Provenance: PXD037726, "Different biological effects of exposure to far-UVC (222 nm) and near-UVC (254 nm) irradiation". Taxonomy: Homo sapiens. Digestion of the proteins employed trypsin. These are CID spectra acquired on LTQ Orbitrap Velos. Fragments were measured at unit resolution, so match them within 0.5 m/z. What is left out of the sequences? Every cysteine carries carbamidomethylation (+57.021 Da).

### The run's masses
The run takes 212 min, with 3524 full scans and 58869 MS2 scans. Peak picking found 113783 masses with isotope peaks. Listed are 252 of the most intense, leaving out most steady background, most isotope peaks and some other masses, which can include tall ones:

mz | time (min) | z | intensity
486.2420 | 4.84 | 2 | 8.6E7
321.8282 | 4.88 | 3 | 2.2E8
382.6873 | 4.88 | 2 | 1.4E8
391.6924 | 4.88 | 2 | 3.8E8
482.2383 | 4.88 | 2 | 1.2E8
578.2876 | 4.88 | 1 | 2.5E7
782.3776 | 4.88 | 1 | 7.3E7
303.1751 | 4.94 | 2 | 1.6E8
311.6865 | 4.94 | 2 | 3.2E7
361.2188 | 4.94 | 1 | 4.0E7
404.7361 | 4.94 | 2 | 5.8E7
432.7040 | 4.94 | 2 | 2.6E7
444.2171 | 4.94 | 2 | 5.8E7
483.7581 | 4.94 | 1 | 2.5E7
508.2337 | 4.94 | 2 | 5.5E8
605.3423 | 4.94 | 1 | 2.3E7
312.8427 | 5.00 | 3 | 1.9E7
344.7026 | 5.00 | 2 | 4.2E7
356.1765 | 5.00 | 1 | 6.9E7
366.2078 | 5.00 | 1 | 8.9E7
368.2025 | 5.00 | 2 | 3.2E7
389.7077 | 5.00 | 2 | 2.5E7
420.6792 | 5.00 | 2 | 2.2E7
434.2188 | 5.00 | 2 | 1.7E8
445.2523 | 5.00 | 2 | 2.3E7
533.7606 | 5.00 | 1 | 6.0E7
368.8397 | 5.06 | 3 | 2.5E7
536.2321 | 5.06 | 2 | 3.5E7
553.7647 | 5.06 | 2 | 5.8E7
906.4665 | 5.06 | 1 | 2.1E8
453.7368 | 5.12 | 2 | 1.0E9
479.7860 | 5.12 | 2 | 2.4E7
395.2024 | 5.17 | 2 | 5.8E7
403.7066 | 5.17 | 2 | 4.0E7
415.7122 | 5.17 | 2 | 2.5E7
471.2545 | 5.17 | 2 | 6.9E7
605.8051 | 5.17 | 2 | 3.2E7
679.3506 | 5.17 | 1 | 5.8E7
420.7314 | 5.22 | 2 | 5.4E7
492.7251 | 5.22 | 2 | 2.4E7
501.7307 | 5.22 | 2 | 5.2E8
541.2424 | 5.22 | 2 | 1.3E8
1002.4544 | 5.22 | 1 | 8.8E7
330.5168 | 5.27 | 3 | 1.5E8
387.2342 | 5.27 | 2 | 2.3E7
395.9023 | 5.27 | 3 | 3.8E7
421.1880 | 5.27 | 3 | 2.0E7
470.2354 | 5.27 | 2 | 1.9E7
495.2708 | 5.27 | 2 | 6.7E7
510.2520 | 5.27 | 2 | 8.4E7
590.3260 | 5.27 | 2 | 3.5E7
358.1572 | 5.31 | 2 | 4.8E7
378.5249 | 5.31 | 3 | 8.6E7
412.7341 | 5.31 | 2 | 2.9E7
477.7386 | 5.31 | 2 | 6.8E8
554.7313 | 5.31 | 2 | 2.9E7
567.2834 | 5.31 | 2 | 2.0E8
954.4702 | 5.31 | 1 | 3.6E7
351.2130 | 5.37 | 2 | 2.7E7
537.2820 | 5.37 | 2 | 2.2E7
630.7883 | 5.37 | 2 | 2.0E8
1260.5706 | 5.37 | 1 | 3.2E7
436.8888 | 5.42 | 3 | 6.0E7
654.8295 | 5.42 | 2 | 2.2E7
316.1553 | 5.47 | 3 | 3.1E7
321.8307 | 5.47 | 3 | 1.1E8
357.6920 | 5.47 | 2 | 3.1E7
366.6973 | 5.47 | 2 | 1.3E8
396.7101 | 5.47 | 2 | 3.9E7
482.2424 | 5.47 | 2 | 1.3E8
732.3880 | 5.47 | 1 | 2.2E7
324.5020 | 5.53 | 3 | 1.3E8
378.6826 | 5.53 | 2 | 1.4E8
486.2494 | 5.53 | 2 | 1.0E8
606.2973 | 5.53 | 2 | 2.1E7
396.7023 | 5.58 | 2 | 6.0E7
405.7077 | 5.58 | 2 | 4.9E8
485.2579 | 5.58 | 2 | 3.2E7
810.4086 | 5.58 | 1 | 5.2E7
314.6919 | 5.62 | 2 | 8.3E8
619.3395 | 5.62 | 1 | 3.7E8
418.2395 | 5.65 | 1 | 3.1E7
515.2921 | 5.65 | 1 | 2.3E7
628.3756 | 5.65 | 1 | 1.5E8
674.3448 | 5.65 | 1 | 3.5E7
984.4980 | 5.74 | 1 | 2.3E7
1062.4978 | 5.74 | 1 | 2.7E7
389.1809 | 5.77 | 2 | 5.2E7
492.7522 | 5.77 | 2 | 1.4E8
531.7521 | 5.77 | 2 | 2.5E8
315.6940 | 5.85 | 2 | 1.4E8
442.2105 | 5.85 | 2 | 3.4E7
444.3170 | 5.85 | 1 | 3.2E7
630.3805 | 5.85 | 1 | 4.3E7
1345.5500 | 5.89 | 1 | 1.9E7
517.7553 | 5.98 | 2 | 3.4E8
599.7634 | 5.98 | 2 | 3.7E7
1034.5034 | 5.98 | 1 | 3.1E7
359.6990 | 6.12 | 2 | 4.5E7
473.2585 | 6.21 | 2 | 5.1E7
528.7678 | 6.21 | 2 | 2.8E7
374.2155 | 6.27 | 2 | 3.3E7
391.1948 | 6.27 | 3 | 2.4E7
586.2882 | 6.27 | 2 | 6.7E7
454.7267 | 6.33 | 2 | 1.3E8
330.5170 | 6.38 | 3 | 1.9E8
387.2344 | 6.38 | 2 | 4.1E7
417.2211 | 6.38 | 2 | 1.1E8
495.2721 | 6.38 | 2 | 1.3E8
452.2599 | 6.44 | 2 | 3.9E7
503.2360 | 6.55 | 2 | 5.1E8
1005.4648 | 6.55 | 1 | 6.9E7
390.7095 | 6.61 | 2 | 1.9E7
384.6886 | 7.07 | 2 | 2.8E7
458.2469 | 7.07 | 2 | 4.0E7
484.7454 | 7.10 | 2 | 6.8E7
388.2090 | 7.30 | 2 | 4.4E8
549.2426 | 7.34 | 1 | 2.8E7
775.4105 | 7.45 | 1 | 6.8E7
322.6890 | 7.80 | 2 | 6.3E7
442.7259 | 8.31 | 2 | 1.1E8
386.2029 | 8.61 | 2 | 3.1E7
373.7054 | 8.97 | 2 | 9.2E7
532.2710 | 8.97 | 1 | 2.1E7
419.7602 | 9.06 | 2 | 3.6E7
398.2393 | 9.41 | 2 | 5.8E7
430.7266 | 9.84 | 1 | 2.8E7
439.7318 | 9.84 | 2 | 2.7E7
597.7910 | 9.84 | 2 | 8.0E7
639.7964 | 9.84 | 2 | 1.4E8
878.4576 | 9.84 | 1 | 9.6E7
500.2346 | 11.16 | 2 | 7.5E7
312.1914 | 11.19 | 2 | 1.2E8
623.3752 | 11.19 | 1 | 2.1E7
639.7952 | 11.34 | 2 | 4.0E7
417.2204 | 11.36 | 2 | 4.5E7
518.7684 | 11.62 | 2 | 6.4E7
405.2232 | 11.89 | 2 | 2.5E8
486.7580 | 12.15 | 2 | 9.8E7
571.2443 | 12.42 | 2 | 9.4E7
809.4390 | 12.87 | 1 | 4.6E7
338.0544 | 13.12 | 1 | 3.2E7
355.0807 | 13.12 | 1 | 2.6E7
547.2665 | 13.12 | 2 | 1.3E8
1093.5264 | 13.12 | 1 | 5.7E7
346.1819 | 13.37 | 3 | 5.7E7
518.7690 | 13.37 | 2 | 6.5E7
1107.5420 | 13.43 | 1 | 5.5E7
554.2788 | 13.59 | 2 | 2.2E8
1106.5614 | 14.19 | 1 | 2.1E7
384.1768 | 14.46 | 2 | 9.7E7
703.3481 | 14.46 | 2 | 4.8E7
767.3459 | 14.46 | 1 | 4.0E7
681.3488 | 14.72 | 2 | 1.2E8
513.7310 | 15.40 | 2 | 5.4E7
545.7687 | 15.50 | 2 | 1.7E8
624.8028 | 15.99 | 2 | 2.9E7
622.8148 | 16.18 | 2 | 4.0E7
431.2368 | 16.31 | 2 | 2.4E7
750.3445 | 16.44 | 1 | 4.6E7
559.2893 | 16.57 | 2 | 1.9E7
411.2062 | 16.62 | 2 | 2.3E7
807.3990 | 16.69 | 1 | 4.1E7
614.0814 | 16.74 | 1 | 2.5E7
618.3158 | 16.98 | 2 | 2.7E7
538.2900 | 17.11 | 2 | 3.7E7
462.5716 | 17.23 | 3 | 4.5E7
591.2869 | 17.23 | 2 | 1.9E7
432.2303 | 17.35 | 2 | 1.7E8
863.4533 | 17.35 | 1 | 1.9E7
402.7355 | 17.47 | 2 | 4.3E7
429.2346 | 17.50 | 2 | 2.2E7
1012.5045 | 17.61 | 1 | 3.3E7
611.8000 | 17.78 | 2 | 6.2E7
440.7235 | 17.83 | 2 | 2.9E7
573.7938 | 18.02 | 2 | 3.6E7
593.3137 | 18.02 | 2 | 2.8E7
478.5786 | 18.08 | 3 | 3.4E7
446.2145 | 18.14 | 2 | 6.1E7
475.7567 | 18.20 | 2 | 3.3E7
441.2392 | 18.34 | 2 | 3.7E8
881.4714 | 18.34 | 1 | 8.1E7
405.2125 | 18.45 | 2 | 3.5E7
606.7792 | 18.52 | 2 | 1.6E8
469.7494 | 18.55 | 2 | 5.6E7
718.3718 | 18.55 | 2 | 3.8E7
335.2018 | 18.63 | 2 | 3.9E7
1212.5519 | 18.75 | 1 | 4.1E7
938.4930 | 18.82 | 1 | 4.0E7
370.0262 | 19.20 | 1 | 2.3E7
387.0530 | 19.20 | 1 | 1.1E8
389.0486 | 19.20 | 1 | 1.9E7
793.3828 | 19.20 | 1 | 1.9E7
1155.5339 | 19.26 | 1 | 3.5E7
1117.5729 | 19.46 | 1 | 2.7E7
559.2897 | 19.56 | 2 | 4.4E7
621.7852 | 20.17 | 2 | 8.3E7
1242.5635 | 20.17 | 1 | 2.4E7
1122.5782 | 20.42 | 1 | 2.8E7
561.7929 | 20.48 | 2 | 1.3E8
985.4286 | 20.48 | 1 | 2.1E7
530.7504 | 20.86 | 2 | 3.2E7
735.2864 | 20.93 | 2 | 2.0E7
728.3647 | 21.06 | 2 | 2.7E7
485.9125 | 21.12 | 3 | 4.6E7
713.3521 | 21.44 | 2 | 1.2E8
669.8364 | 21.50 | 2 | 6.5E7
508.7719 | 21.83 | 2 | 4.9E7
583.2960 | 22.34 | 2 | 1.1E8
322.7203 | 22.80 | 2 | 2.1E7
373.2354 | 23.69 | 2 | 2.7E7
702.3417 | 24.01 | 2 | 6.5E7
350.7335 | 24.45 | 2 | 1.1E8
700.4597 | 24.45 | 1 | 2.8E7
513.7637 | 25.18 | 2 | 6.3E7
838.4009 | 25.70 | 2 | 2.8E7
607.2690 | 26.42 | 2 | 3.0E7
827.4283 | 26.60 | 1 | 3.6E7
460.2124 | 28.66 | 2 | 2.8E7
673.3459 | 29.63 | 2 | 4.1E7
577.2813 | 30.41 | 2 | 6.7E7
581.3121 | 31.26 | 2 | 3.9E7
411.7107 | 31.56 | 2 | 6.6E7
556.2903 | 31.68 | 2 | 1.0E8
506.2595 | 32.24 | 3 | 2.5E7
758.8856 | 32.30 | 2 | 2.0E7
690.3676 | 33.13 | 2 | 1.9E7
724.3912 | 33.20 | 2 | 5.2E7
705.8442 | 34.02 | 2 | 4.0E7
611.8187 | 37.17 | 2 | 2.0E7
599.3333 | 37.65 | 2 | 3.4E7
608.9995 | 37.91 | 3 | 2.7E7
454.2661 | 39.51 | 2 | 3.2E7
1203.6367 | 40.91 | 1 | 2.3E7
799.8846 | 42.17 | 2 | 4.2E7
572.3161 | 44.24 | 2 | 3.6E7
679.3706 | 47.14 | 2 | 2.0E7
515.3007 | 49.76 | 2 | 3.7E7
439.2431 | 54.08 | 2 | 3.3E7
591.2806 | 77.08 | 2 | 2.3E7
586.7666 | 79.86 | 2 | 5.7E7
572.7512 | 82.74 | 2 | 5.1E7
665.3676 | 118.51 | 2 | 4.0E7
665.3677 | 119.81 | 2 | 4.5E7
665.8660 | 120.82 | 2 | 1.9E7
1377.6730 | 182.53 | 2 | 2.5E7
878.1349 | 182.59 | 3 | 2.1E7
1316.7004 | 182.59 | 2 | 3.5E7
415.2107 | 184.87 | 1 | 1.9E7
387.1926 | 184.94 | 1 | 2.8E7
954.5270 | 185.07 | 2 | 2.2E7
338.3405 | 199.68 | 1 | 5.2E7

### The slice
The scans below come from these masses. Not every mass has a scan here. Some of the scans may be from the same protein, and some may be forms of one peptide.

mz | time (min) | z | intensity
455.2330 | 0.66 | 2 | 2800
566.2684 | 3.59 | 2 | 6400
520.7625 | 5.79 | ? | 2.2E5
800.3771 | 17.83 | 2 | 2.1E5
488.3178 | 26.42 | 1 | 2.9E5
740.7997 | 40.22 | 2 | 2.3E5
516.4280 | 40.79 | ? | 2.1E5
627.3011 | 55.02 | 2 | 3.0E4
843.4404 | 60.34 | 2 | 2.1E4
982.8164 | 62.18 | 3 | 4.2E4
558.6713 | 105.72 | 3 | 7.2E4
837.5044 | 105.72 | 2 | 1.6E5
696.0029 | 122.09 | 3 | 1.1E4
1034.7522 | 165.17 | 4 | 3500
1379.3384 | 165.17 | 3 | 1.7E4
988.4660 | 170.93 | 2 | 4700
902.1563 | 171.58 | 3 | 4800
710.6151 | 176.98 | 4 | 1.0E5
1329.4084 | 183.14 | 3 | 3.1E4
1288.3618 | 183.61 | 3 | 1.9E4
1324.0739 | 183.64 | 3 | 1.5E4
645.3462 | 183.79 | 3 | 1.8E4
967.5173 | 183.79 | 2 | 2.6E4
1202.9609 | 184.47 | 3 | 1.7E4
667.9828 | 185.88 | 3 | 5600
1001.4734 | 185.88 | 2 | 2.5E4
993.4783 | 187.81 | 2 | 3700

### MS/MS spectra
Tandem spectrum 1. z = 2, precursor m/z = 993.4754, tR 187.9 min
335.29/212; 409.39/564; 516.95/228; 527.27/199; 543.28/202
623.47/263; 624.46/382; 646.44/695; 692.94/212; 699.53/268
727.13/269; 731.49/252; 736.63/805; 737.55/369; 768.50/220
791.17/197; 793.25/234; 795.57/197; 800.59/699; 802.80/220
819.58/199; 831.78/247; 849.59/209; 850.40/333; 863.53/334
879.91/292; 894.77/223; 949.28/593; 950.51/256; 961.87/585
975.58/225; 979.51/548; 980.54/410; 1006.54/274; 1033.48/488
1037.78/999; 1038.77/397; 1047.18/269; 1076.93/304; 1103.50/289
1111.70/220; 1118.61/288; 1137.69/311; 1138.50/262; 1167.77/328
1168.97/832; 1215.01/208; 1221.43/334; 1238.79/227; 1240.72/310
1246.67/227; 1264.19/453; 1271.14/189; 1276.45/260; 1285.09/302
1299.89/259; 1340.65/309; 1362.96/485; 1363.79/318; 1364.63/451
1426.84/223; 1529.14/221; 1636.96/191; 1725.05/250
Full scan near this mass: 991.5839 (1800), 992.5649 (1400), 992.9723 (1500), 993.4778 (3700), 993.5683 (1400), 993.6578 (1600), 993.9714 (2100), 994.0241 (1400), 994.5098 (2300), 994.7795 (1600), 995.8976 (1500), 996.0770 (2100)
Matched peaks: 1037.78 = y9, 1168.97 = y10, 736.63 = y6, 800.59 = b7-H2O, 646.44 = b5, 409.39 = y3, 1038.77 = y9 isotope, 737.55 = y6 isotope, 1137.69 = b10, 1340.65 = y12, 1006.54 = b9, 623.47 = y5, 1138.50 = b10 isotope, 1725.05 = b15, 849.59 = y7
Top candidate: [Acetyl]-MTELETAMGMIIDVFSR
Est. probability: 0.99
Other possibilities: none
Source protein: Protein S100-P (S100P, P25815)

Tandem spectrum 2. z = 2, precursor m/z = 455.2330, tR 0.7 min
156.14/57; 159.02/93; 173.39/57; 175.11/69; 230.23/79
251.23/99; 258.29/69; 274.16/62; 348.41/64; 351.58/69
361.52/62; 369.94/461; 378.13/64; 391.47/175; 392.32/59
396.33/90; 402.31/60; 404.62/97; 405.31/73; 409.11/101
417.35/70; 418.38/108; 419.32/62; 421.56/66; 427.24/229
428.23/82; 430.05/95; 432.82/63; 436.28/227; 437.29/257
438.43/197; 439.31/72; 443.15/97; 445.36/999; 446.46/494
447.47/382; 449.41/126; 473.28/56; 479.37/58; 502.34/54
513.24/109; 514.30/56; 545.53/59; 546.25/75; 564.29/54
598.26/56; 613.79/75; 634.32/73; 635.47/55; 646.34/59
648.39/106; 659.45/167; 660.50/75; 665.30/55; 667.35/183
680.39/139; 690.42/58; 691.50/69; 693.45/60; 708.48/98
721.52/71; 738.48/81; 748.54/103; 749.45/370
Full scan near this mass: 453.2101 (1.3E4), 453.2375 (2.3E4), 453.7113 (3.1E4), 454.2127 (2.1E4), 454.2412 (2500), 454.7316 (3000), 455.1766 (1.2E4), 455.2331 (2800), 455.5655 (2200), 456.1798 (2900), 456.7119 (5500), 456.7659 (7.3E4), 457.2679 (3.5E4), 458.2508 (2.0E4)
Matched peaks: 749.45 = y6, 391.47 = y3, 648.39 = y5, 392.32 = y3 isotope
Top candidate: CTEKMIK
Est. probability: 0.60
Other possibilities: FPFAANSR (0.05); something unlisted (0.35)
More than one sequence is compatible with the scan.
Source protein: Titin (TTN, Q8WZ42), if the peptide is right

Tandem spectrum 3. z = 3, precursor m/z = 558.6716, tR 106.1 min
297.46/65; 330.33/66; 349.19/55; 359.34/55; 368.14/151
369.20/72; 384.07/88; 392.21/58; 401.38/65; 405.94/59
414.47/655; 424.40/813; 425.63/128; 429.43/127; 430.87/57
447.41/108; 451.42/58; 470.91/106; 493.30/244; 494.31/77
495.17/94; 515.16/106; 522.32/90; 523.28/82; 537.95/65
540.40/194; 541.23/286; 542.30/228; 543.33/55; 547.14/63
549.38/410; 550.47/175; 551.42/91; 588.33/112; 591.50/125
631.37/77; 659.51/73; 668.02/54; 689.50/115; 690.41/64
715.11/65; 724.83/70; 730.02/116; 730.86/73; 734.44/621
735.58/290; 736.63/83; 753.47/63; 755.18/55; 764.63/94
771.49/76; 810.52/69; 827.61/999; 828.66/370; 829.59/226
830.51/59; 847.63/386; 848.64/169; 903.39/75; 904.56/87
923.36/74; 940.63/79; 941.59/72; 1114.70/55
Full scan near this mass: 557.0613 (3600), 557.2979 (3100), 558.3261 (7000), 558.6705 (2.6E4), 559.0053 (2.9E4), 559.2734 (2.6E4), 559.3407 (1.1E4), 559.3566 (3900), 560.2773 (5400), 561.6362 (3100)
Matched peaks: 827.61 = y8, 424.40 = b9++, 414.47 = y8++, 734.44 = b8, 847.63 = b9, 828.66 = y8 isotope, 735.58 = b8 isotope, 493.30 = b6, 848.64 = b9 isotope, 368.14 = b8++, 591.50 = y11++, 588.33 = b7-H2O, 447.41 = y4, 470.91 = y9++, 764.63 = b16++, 522.32 = b11++, 940.63 = y9, 494.31 = b6 isotope, 631.37 = y6, 715.11 = b15++, 1114.70 = b12
Top candidate: PVGPAALQLPVALNSVK
Est. probability: 0.90
Other possibilities: none
Source protein: Envoplakin (EVPL, Q92817)

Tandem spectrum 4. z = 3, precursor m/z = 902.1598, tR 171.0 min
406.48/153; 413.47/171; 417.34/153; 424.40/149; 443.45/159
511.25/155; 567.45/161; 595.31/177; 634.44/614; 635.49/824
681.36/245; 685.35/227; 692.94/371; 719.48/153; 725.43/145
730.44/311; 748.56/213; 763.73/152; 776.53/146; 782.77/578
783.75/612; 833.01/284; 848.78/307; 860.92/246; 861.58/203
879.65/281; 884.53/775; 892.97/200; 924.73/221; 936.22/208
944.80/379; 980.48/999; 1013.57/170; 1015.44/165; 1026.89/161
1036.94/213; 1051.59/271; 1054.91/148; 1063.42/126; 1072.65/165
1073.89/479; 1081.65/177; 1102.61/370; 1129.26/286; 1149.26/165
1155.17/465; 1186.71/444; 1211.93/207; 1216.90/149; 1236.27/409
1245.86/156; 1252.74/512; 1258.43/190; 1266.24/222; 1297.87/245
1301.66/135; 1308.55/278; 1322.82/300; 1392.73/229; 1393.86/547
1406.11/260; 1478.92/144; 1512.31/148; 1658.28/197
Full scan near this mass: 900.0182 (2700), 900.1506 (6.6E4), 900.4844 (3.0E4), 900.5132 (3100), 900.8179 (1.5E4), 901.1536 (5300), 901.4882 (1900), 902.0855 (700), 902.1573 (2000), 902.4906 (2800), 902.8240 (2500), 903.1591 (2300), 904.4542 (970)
Matched peaks: none made
Top candidate: no confident match

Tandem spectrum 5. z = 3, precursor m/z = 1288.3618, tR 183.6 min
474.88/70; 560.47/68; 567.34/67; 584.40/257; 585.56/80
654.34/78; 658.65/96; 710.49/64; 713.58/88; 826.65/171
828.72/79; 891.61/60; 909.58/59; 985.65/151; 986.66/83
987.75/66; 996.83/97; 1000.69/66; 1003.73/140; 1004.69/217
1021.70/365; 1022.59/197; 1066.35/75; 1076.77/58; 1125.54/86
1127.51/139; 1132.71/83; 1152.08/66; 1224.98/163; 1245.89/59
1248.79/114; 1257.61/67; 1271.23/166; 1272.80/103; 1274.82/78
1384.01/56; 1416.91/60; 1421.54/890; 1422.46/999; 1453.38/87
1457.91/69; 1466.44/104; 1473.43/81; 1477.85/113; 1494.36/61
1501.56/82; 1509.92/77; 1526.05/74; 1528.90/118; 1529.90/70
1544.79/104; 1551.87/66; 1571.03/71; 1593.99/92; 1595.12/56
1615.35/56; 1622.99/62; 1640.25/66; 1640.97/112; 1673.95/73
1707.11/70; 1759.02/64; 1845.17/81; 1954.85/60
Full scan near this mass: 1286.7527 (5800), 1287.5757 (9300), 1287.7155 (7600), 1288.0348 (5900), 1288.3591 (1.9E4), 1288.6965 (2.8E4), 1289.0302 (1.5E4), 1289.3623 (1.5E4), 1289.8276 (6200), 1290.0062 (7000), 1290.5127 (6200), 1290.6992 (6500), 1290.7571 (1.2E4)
Matched peaks: 1421.54 = y27++, 1021.70 = b9, 584.40 = y6, 1004.69 = b9-NH3, 1022.59 = b9 isotope, 826.65 = y8, 1224.98 = y23++, 1003.73 = b9-H2O, 1477.85 = y28++, 1272.80 = y12, 996.83 = y10, 1593.99 = y15, 713.58 = y7, 1453.38 = b27-H2O++, 585.56 = y6 isotope, 1509.92 = b28-H2O++, 1707.11 = y16, 1640.25 = b30++, 891.61 = b8-NH3, 1595.12 = y15 isotope
Top candidate: YLSLQTTTLPPAQPAFNLQALGTYFEGLLEGPALAR with an M+1 precursor
Est. probability: 0.50
Other possibilities: YLSLQTTTLPPAQPAFN[Deamidated]LQALGTYFEGLLEGPALAR (0.10); YLSLQ[Deamidated]TTTLPPAQPAFNLQALGTYFEGLLEGPALAR (0.10); YLSLQTTTLPPAQPAFNLQ[Deamidated]ALGTYFEGLLEGPALAR (0.10); something unlisted (0.20)
Source protein: Protein PML (PML, P29590), if the peptide is right

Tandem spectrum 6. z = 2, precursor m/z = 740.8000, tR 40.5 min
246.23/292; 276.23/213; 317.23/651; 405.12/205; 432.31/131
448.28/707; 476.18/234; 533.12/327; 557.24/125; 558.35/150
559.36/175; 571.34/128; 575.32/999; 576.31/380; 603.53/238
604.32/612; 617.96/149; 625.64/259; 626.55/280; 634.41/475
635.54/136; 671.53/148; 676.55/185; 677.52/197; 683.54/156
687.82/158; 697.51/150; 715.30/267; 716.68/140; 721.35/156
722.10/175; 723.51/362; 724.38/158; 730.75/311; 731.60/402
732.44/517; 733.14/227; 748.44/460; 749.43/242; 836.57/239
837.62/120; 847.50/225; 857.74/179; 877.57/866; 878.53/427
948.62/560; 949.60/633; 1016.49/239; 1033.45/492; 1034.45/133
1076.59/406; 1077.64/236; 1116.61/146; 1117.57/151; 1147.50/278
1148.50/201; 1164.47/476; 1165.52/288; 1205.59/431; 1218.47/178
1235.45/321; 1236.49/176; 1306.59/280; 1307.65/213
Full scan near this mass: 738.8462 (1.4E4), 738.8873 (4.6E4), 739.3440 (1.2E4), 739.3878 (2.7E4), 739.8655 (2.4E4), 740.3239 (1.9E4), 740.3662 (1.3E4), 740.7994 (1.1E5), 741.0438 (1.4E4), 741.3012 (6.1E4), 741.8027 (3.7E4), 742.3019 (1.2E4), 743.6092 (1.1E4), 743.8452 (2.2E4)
Matched peaks: 877.57 = y7, 448.28 = y4, 317.23 = y3, 604.32 = b5, 948.62 = y8, 1033.45 = b8, 1164.47 = b9, 634.41 = y5, 748.44 = y6, 1205.59 = y10, 878.53 = y7 isotope, 1076.59 = y9, 731.60 = precursor-H2O++, 533.12 = b4, 1235.45 = b10, 246.23 = y2, 1165.52 = b9 isotope, 1306.59 = b11, 1147.50 = b9-NH3, 715.30 = b6-H2O, 749.43 = y6 isotope, 1016.49 = b8-NH3, 603.53 = y10++, 1077.64 = y9 isotope, 847.50 = b7, 276.23 = b2, 1307.65 = b11 isotope, 405.12 = b3, 1148.50 = b9-NH3 isotope, 1218.47 = b10-NH3, 1236.49 = b10 isotope, 683.54 = y11++, 635.54 = y5 isotope, 1034.45 = b8 isotope
Top candidate: DCEQAENWMAAR
Est. probability: 0.99
Other possibilities: none
Source protein: Spectrin alpha chain, non-erythrocytic 1 (SPTAN1, Q13813)

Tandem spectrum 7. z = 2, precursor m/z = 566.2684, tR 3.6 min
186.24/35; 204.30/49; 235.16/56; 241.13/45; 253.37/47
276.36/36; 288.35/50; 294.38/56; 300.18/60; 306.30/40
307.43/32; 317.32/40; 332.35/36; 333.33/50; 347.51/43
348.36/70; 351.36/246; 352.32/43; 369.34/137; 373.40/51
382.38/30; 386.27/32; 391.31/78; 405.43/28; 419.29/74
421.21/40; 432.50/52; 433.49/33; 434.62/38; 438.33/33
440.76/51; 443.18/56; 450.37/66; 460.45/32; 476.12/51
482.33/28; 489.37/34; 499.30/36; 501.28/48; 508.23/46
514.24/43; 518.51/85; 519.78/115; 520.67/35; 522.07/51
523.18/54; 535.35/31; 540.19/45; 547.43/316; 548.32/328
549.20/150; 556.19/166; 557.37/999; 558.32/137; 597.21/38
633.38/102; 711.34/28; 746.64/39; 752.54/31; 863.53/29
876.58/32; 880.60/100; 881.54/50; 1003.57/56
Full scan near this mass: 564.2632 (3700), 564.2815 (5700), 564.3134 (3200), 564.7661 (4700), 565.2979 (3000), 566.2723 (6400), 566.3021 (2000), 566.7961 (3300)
Matched peaks: 557.37 = precursor-H2O++, 369.34 = b3-NH3, 633.38 = y5, 518.51 = y4, 1003.57 = y8, 501.28 = y4-NH3, 241.13 = b2-NH3, 276.36 = y2, 499.30 = b4, 482.33 = b4-NH3, 711.34 = b6-NH3
Top candidate: QEQIDNQTR
Est. probability: 0.40
Other possibilities: something unlisted (0.60)
Source protein: Spectrin alpha chain, non-erythrocytic 1 (SPTAN1, Q13813), if the peptide is right

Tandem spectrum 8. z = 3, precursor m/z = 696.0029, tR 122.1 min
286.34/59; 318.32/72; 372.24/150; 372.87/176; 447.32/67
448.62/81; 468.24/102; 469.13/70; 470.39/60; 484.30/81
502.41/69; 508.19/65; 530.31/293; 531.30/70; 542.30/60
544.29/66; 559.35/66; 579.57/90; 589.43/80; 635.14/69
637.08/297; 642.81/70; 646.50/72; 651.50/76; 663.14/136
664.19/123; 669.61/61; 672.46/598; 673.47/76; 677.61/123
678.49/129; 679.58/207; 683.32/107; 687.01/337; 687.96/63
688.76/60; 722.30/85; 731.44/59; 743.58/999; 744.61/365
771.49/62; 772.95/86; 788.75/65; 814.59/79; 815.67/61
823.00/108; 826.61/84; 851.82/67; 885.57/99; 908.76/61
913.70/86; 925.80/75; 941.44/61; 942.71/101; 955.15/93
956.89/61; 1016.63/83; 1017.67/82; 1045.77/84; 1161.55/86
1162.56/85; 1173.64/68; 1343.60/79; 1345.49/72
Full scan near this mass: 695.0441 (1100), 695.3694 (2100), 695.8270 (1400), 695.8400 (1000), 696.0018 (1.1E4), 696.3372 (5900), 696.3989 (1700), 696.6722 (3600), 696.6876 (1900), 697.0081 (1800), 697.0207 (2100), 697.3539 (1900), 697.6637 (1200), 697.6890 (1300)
Matched peaks: 743.58 = y9 or b15++, 672.46 = y8, 687.01 = y15++, 637.08 = b12++, 530.31 = y6, 372.24 = y9++, 885.57 = y11 or b19++, 1343.60 = b13, 673.47 = y8 isotope, 531.30 = y6 isotope, 286.34 = b2
Top candidate: REGQGEGETQEAAAAAAAAAAR
Est. probability: 0.90
Other possibilities: GQVGGDVNVEMDAAPGVDLSR (0.05)
More than one sequence is compatible with the scan.
Source protein: Epiplakin (EPPK1, P58107)

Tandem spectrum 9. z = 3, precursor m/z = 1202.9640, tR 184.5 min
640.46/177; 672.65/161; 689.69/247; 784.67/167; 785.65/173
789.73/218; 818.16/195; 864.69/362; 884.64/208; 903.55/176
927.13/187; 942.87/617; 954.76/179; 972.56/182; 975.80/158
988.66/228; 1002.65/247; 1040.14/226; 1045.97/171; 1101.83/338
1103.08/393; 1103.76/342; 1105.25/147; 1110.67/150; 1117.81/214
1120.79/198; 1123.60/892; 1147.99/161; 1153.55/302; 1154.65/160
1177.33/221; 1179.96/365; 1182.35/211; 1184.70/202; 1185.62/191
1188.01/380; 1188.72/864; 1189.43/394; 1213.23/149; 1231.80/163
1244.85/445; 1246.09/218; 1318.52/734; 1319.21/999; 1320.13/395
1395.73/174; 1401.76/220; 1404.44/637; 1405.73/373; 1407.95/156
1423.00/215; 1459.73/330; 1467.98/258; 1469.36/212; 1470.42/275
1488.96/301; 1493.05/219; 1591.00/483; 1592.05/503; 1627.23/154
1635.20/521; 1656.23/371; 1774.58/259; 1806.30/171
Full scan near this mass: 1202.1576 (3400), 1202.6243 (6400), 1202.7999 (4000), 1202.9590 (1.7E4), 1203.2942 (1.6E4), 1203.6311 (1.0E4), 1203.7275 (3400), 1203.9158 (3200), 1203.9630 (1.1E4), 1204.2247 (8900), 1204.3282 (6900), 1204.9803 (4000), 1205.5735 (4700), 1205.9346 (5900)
Matched peaks: 1188.72 = y22++, 1318.52 = y24++, 1591.00 = y29++, 1244.85 = y23++, 864.69 = y7, 1103.76 = y20++, 1153.55 = y21++, 1401.76 = b13, 789.73 = y14++, 818.16 = y15++, 972.56 = y18-H2O++, 1045.97 = y19++, 1231.80 = b11
Top candidate: ALLENMEGLFLAVDEIVDGGVILESDPQQ[Deamidated]VVHR
Est. probability: 0.40
Other possibilities: ALLENMEGLFLAVDEIVDGGVILESDPQ[Deamidated]QVVHR (0.40); something unlisted (0.20)
The fragments leave the site open.
Source protein: Coatomer subunit zeta-1 (COPZ1, P61923), if the peptide is right

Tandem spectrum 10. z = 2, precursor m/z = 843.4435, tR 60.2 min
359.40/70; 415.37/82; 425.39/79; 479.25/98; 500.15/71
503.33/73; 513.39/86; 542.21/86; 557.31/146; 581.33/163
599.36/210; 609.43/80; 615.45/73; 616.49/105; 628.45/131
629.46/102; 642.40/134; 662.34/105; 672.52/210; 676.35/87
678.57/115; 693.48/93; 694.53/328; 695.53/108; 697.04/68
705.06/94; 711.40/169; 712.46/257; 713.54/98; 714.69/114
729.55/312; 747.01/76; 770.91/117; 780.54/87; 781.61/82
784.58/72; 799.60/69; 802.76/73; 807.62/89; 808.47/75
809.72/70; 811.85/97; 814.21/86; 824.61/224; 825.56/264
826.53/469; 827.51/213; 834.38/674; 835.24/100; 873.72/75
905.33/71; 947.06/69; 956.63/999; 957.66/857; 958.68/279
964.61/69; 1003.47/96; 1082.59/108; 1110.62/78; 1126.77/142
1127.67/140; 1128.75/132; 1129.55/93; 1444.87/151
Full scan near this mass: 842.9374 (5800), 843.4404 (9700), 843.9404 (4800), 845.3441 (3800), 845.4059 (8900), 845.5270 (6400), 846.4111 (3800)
Matched peaks: 956.63 = y9, 834.38 = precursor-H2O++, 826.53 = b8, 729.55 = b7, 712.46 = b7-NH3, 827.51 = b8 isotope, 599.36 = b6-NH3, 711.40 = b7-H2O, 557.31 = y5, 1126.77 = y11, 628.45 = y6, 616.49 = b6, 713.54 = b7-NH3 isotope, 1110.62 = b11-H2O
Top candidate: QLSTEGLPACAPSVVR with an M+1 precursor
Est. probability: 0.90
Other possibilities: none
Source protein: Dual oxidase 1 (DUOX1, Q9NRD9)

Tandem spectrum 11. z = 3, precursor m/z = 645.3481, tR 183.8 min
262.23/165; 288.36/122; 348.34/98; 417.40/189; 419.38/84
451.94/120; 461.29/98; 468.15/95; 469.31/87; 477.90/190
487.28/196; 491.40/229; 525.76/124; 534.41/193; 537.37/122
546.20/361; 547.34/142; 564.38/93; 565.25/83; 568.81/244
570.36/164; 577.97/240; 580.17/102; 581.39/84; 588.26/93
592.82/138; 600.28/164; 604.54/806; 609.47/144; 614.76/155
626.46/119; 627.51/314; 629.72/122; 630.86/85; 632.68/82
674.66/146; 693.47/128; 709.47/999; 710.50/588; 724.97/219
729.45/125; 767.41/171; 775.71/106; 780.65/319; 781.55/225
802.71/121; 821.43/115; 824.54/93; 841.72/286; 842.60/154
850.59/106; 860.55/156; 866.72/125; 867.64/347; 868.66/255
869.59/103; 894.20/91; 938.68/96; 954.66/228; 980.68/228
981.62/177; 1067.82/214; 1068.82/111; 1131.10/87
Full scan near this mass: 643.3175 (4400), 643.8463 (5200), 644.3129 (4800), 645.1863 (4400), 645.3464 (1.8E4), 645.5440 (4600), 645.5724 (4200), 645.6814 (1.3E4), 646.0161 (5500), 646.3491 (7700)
Matched peaks: 709.47 = y5, 710.50 = y5 isotope, 546.20 = y4, 867.64 = y7, 780.65 = y6, 841.72 = b8, 577.97 = b11++, 980.68 = y8, 954.66 = b9, 1067.82 = b10, 487.28 = b5, 534.41 = b10++, 477.90 = b9++, 417.40 = y3, 981.62 = y8 isotope, 600.28 = b6, 842.60 = b8 isotope, 866.72 = y15++, 288.36 = y2, 1068.82 = b10 isotope, 850.59 = y7-NH3
Top candidate: DSGNILQLIISAYEELR
Est. probability: 0.99
Other possibilities: none
Source protein: Integrin beta-6 (ITGB6, P18564)

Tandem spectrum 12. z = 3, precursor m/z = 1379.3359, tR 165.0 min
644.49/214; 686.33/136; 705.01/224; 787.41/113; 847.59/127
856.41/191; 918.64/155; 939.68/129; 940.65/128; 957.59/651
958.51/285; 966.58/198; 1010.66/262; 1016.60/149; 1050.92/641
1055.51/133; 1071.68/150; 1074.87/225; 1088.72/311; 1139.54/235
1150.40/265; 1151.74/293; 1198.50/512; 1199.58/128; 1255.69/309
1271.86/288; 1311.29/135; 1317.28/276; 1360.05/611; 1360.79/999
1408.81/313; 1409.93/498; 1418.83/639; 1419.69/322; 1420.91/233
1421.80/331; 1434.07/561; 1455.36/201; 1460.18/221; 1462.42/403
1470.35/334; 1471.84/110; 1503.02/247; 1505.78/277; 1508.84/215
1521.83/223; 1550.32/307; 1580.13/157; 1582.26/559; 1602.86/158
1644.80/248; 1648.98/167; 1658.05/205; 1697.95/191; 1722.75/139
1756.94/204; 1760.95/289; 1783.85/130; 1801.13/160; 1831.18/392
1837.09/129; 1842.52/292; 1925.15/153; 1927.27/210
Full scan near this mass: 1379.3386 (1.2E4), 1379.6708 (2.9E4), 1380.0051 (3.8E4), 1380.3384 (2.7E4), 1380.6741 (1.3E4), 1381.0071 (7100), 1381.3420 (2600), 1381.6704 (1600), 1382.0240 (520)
Matched peaks: 957.59 = y8, 1050.92 = y20++, 1418.83 = b14, 1360.05 = y26++, 1198.50 = y11, 1419.69 = b14 isotope, 1408.81 = y13, 1550.32 = y29++, 1271.86 = b13, 958.51 = y8 isotope, 1505.78 = b15, 705.01 = y13++, 1756.94 = y33++, 1602.86 = b16, 918.64 = b10-H2O, 1837.09 = b18, 1199.58 = y11 isotope
Top candidate: SPLASPAPQSTSFFSPSFSLGLGDDSFPIAGIYDTTTDNK
Est. probability: 0.90
Other possibilities: none
Source protein: Envoplakin (EVPL, Q92817)

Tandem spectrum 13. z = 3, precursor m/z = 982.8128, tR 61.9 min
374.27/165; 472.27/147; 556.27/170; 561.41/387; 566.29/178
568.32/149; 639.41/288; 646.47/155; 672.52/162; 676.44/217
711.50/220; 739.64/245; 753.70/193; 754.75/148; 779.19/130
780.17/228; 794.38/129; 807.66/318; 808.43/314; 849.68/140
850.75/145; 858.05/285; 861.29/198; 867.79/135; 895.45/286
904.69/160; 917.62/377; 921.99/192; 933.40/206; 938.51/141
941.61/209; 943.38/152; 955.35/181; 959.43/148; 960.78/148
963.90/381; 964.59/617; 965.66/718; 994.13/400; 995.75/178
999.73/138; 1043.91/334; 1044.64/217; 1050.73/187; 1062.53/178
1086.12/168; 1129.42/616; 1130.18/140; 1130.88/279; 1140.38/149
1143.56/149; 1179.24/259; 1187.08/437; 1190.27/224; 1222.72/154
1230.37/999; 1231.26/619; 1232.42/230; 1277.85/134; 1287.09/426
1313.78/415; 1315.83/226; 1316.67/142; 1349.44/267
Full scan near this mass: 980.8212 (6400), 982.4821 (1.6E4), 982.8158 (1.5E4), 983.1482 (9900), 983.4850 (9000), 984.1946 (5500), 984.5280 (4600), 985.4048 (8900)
Matched peaks: 965.66 = y20++, 1129.42 = y24++, 1187.08 = y25++, 1287.09 = y27++, 1313.78 = y13, 994.13 = y21++, 561.41 = y5, 917.62 = y9, 1043.91 = y22++, 807.66 = y16++, 858.05 = y17++, 739.64 = b17++, 676.44 = y6, 861.29 = b9, 753.70 = y24+++, 556.27 = b6-H2O, 374.27 = b4, 1143.56 = b13-H2O, 779.19 = y15++
Top candidate: SSAQLSDGN[Deamidated]VGSGATGSRPEGLAAVDIGSER
Est. probability: 0.85
Other possibilities: something unlisted (0.15)
Source protein: Zinc finger protein 185 (ZNF185, O15231)

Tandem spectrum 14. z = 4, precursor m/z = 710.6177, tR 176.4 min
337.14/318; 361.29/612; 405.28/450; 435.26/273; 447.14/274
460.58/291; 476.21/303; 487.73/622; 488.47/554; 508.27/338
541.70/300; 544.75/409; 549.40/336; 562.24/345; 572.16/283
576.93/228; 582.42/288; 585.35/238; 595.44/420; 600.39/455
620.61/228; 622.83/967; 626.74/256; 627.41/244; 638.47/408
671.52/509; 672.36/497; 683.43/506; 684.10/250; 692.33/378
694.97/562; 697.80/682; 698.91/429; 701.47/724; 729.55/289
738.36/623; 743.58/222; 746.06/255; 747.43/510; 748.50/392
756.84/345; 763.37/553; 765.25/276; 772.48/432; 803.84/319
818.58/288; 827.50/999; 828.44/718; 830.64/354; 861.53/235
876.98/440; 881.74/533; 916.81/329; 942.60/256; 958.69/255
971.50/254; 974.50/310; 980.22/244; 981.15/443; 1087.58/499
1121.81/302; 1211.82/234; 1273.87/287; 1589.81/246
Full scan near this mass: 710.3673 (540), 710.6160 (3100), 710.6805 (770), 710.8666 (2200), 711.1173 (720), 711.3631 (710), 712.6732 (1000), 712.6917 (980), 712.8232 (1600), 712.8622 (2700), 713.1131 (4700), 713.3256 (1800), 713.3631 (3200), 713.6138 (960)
Matched peaks: 827.50 = y13++, 622.83 = y15+++, 361.29 = y3, 763.37 = y12++, 881.74 = y7, 747.43 = b7, 671.52 = y5, 683.43 = y11++, 1087.58 = b10, 600.39 = b6, 876.98 = y14++, 508.27 = y4, 974.50 = b9, 818.58 = y13-H2O++, 582.42 = b6-H2O, 980.22 = b17++, 585.35 = y14+++
Top candidate: GDLENAFLNLVQCIQ[Deamidated]NKPLYFADR
Est. probability: 0.75
Other possibilities: GDLENAFLNLVQCIQN[Deamidated]KPLYFADR (0.10); GDLENAFLNLVQ[Deamidated]CIQNKPLYFADR (0.05)
The fragments leave the site open.
Source protein: Annexin A2 (ANXA2, P07355)

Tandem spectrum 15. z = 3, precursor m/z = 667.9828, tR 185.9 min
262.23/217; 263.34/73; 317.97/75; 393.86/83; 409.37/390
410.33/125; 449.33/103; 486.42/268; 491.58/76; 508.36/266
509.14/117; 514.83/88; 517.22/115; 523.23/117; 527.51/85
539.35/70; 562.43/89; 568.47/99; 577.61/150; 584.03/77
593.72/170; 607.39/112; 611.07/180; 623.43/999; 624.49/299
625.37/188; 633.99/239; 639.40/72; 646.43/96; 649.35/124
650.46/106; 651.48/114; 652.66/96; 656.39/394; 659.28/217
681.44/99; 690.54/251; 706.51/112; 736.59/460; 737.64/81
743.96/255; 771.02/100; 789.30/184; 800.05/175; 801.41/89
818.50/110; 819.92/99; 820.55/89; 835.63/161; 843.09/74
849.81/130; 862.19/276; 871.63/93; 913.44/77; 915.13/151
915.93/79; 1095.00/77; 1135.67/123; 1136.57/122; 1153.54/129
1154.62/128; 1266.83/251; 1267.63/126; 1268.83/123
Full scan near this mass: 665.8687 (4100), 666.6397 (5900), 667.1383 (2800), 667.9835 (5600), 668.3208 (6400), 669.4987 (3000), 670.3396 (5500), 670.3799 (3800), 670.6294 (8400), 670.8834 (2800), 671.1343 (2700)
Against scan 1, this peptide measures about 15.99 Da heavier. Shared peaks include scan 1's b5, y3, y5 and y6. Shifted by that mass: that scan's b10 to 1153.54.
Matched peaks: 623.43 = y5, 736.59 = y6, 409.37 = y3, 624.49 = y5 isotope, 862.19 = b15-H2O++, 508.36 = y4, 690.54 = b12++, 633.99 = b11++, 262.23 = y2, 800.05 = y14++, 577.61 = b10++, 1153.54 = b10, 410.33 = y3 isotope, 517.22 = b4, 818.50 = b7, 681.44 = b12-H2O++, 568.47 = b10-H2O++, 646.43 = b5, 527.51 = y9++, 737.64 = y6 isotope, 584.03 = y10-H2O++
Top candidate: [Acetyl]-MTELETAMGM[Oxidation]IIDVFSR
Est. probability: 0.55
Other possibilities: [Acetyl]-MTELETAM[Oxidation]GMIIDVFSR (0.40)
The fragments leave the site open.
Source protein: Protein S100-P (S100P, P25815)

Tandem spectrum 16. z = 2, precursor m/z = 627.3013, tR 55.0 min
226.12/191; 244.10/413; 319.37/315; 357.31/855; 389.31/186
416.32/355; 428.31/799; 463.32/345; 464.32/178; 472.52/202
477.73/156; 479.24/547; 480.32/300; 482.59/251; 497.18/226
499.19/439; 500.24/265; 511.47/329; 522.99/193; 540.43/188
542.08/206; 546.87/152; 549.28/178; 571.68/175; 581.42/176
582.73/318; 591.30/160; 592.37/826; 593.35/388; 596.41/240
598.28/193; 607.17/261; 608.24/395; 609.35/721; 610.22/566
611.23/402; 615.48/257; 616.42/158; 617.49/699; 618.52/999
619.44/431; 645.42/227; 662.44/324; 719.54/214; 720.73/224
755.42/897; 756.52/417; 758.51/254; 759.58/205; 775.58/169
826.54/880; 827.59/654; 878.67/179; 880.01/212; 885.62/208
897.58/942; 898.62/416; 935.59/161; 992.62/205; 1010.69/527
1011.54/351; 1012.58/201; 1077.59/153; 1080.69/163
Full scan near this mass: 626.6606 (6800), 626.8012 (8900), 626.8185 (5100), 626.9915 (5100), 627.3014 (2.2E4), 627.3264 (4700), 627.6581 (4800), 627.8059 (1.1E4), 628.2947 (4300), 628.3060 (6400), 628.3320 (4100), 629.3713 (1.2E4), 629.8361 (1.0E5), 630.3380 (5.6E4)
Matched peaks: 618.52 = precursor-H2O++, 897.58 = y8, 755.42 = y6, 826.54 = y7, 357.31 = b3, 592.37 = y5, 428.31 = b4, 479.24 = y4, 1010.69 = y9, 499.19 = b5, 756.52 = y6 isotope, 898.62 = y8 isotope, 244.10 = b2, 593.35 = y5 isotope, 1011.54 = y9 isotope, 662.44 = b6, 319.37 = y3, 758.51 = b7-NH3, 645.42 = b6-NH3, 992.62 = b9, 226.12 = b2-H2O, 775.58 = b7, 935.59 = b8
Top candidate: NELAAYLCGSR
Est. probability: 0.99
Other possibilities: none
Source protein: Uncharacterized protein C6orf132 (C6orf132, Q5T0Z8)

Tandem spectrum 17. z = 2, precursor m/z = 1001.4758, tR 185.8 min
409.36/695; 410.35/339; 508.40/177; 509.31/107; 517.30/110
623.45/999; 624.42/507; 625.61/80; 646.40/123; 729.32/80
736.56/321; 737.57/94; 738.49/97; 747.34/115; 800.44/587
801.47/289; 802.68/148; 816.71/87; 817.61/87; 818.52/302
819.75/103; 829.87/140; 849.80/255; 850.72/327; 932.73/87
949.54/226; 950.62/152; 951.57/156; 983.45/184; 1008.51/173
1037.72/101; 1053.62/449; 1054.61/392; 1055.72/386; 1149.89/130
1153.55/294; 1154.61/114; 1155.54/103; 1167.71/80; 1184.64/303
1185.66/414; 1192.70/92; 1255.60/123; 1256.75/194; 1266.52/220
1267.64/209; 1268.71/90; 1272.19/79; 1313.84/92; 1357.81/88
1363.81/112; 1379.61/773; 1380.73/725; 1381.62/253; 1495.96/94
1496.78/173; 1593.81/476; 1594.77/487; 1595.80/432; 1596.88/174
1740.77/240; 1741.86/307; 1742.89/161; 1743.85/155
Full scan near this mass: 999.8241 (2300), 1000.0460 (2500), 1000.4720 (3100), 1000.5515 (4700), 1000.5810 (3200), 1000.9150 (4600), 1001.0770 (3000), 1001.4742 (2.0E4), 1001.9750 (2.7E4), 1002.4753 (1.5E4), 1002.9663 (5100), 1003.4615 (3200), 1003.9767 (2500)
Relative to scan 1, the neutral mass is about 16.00 Da heavier. Recurring here: scan 1's b5, y3, y5 and y6. Moved by the same mass: that scan's b10 to 1153.55, b15 to 1740.77, y9 to 1053.62, y10 to 1184.64.
Matched peaks: 623.45 = y5, 1379.61 = b12, 1380.73 = b12 isotope, 409.36 = y3, 800.44 = b7-H2O, 624.42 = y5 isotope, 1594.77 = b14 isotope, 1593.81 = b14, 1053.62 = y9, 736.56 = y6, 1741.86 = b15 isotope, 1184.64 = y10, 818.52 = b7, 1153.55 = b10, 801.47 = b7-H2O isotope, 1740.77 = b15, 949.54 = b8, 1266.52 = b11, 1267.64 = b11 isotope, 508.40 = y4, 950.62 = b8 isotope, 646.40 = b5, 1255.60 = y11, 747.34 = b6, 1154.61 = b10 isotope, 517.30 = b4, 737.57 = y6 isotope, 729.32 = b6-H2O, 1167.71 = y10-NH3
Top candidate: [Acetyl]-MTELETAMGM[Oxidation]IIDVFSR
Est. probability: 0.99
Other possibilities: none
Source protein: Protein S100-P (S100P, P25815)

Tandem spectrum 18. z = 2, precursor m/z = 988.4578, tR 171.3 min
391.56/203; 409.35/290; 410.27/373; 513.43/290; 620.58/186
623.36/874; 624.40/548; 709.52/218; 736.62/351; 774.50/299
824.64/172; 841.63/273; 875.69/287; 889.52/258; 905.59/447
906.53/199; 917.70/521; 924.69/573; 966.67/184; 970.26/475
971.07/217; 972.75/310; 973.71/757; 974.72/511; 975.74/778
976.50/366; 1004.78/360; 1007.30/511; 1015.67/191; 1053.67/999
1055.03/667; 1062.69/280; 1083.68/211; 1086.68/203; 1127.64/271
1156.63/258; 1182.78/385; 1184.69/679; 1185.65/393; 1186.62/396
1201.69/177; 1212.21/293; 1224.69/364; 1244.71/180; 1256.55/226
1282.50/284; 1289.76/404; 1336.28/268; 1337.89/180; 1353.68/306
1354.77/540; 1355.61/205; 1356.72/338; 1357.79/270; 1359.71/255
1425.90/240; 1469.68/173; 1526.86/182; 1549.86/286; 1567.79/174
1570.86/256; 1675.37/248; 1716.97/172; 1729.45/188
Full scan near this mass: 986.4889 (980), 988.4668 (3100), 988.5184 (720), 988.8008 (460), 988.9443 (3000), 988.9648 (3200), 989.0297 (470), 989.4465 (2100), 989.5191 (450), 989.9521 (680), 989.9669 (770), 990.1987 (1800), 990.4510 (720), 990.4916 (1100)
Against scan 17, the neutral mass is about 26.04 Da lighter. The peaks in common include that scan's y3, y5, y6, y9 and y10. Moved by the same mass: scan 17's b10 to 1127.64, b12 to 1353.68, b14 to 1567.79.
Matched peaks: 1053.67 = y9, 623.36 = y5, 1184.69 = y10, 1185.65 = y10 isotope, 736.62 = y6, 1356.72 = y12, 1353.68 = b12, 774.50 = b7-H2O, 409.35 = y3, 1549.86 = b14-H2O, 1127.64 = b10, 1357.79 = y12 isotope, 1567.79 = b14
Top candidate: M[Oxidation]TELETAMGM[Oxidation]IIDVFSR
Est. probability: 0.90
Other possibilities: none
Source protein: Protein S100-P (S100P, P25815)

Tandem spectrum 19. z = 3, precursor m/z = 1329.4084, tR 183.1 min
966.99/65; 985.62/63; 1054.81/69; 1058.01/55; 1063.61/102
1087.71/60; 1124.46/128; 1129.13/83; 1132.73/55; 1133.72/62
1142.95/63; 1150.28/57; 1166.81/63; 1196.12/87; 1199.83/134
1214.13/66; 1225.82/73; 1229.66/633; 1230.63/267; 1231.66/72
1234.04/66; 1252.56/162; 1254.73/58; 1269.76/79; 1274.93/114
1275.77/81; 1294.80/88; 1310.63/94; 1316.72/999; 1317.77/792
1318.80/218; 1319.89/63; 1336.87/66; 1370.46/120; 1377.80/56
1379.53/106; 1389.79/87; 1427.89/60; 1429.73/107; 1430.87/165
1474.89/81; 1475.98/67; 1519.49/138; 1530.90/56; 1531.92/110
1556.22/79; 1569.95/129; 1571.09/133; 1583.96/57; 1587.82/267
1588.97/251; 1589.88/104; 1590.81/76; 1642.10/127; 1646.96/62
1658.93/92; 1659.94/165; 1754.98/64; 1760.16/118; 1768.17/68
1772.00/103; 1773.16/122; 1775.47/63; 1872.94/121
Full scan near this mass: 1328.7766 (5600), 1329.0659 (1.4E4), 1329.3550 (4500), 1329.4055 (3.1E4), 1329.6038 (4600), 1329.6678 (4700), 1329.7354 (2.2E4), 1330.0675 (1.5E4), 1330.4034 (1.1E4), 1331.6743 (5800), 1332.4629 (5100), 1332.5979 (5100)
Matched peaks: 1316.72 = y12, 1317.77 = y12 isotope, 1229.66 = y11, 1587.82 = y15, 1230.63 = y11 isotope, 1588.97 = y15 isotope, 1199.83 = b22++, 1773.16 = y17 isotope, 1429.73 = y13, 1772.00 = y17, 1658.93 = y16, 1389.79 = b13, 1269.76 = b24-H2O++, 1754.98 = y17-NH3, 1133.72 = a11, 1583.96 = b30++, 1530.90 = y14, 1132.73 = y10
Top candidate: VTVHQLLEAGIIDQQLLDQVLAGTISPEALLLM[Oxidation]DGVR with an M+1 precursor
Est. probability: 0.65
Other possibilities: VTVHQLLEAGIIDQQ[Deamidated]LLDQVLAGTISPEALLLM[Oxidation]DGVR (0.10); VTVHQLLEAGIIDQ[Deamidated]QLLDQVLAGTISPEALLLM[Oxidation]DGVR (0.05); something unlisted (0.20)
Source protein: Epiplakin (EPPK1, P58107), if the peptide is right

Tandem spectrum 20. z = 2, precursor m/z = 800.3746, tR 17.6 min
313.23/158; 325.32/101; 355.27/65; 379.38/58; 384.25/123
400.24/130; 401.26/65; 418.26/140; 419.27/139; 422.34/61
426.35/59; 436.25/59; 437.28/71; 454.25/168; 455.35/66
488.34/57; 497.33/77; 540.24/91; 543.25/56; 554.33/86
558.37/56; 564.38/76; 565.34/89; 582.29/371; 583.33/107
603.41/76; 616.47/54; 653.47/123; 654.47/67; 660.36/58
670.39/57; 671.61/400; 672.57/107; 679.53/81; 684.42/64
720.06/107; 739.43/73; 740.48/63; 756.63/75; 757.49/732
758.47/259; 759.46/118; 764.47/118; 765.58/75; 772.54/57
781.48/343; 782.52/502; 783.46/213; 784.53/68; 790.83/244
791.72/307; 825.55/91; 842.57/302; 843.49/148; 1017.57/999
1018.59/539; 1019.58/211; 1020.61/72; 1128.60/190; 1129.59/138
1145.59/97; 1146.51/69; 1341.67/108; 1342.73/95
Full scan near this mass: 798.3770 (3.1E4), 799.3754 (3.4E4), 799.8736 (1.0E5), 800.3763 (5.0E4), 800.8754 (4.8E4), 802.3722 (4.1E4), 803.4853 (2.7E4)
Matched peaks: 1017.57 = y8, 757.49 = y6, 1018.59 = y8 isotope, 671.61 = y11++, 582.29 = b5, 842.57 = b7, 758.47 = y6 isotope, 790.83 = precursor-H2O++, 1128.60 = y9-NH3, 454.25 = b4, 843.49 = b7 isotope, 1129.59 = y9-NH3 isotope, 1341.67 = y11, 583.33 = b5 isotope, 720.06 = y12++, 1145.59 = y9, 1342.73 = y11 isotope, 565.34 = b5-NH3, 554.33 = a5, 679.53 = b6, 564.38 = b5-H2O, 739.43 = y6-H2O, 437.28 = b4-NH3, 1146.51 = y9 isotope, 455.35 = b4 isotope, 355.27 = b3, 436.25 = b4-H2O, 426.35 = a4, 379.38 = y6++, 660.36 = y5
Top candidate: CPPVQPYPPCQQK with an M+1 precursor
Est. probability: 0.80
Other possibilities: something unlisted (0.20)
Source protein: Small proline-rich protein 2G (SPRR2G, Q9BYE4), if the peptide is right

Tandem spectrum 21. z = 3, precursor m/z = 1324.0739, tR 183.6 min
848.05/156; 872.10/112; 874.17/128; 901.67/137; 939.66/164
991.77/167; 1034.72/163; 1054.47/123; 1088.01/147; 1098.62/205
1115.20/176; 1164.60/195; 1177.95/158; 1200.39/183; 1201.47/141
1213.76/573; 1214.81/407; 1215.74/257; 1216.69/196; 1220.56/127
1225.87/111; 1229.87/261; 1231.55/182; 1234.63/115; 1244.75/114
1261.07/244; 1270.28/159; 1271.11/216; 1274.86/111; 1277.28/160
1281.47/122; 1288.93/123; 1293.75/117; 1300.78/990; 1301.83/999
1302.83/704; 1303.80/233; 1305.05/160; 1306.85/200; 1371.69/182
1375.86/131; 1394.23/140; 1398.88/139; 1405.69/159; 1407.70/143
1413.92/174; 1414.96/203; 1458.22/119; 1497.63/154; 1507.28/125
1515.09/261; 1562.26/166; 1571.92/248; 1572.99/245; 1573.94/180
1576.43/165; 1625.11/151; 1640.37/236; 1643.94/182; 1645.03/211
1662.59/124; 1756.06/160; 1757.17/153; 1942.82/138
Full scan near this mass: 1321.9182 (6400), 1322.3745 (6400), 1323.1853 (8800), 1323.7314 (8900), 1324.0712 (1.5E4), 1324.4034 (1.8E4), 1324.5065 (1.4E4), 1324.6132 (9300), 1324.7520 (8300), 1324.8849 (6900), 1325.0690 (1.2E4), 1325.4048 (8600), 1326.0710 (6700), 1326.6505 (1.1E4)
Matched peaks: 1301.83 = y12 isotope, 1300.78 = y12, 1213.76 = y11, 1214.81 = y11 isotope, 1515.09 = y14, 1571.92 = y15, 1572.99 = y15 isotope, 1640.37 = b31++, 1098.62 = y10-H2O or b20-H2O++, 1164.60 = b21++, 1413.92 = y13, 991.77 = b9, 1756.06 = y17, 1757.17 = y17 isotope, 1274.86 = b12
Top candidate: VTVHQLLEAGIIDQQLLDQVLAGTISPEALLLMDGVR with an M+1 precursor
Est. probability: 0.80
Other possibilities: something unlisted (0.20)
Source protein: Epiplakin (EPPK1, P58107), if the peptide is right

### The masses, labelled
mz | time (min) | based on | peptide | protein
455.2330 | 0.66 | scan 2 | CTEKMIK (uncertain) | TTN, if the peptide is right
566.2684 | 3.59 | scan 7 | QEQIDNQTR (only a guess) | SPTAN1, if the peptide is right
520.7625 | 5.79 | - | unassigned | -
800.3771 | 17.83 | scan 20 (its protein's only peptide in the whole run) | CPPVQPYPPCQQK with an M+1 precursor (uncertain) | SPRR2G, if the peptide is right (rests on one peptide)
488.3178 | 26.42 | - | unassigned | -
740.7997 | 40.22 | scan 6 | DCEQAENWMAAR | SPTAN1
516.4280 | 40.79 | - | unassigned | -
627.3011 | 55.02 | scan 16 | NELAAYLCGSR | C6orf132
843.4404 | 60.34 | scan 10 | QLSTEGLPACAPSVVR with an M+1 precursor | DUOX1
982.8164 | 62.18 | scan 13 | SSAQLSDGN[Deamidated]VGSGATGSRPEGLAAVDIGSER | ZNF185
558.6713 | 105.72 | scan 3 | PVGPAALQLPVALNSVK | EVPL
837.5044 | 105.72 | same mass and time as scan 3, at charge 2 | PVGPAALQLPVALNSVK | EVPL
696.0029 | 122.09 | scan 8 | REGQGEGETQEAAAAAAAAAAR | EPPK1
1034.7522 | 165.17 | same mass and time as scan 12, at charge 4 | SPLASPAPQSTSFFSPSFSLGLGDDSFPIAGIYDTTTDNK | EVPL
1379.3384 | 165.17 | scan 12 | SPLASPAPQSTSFFSPSFSLGLGDDSFPIAGIYDTTTDNK | EVPL
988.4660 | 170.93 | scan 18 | M[Oxidation]TELETAMGM[Oxidation]IIDVFSR | S100P
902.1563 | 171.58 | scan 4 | unassigned | -
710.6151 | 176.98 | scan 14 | GDLENAFLNLVQCIQ[Deamidated]NKPLYFADR (site uncertain) | ANXA2
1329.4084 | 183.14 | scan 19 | VTVHQLLEAGIIDQQLLDQVLAGTISPEALLLM[Oxidation]DGVR with an M+1 precursor (uncertain) | EPPK1, if the peptide is right
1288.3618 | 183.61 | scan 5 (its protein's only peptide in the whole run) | YLSLQTTTLPPAQPAFNLQALGTYFEGLLEGPALAR with an M+1 precursor (only a guess) | PML, if the peptide is right (rests on one peptide)
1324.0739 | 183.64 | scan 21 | VTVHQLLEAGIIDQQLLDQVLAGTISPEALLLMDGVR with an M+1 precursor (uncertain) | EPPK1, if the peptide is right
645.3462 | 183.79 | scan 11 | DSGNILQLIISAYEELR | ITGB6
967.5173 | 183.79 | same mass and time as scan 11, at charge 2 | DSGNILQLIISAYEELR | ITGB6
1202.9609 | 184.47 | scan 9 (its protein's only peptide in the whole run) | ALLENMEGLFLAVDEIVDGGVILESDPQQ[Deamidated]VVHR (only a guess) | COPZ1, if the peptide is right (rests on one peptide)
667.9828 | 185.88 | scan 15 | [Acetyl]-MTELETAMGM[Oxidation]IIDVFSR (site uncertain) | S100P
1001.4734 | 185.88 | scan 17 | [Acetyl]-MTELETAMGM[Oxidation]IIDVFSR | S100P
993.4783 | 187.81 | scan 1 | [Acetyl]-MTELETAMGMIIDVFSR | S100P

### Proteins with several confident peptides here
- Scans 3 and 12: 2 peptides of Envoplakin (EVPL, Q92817). These scans cover residues 598-614 and 1799-1838 of its 2033 residues.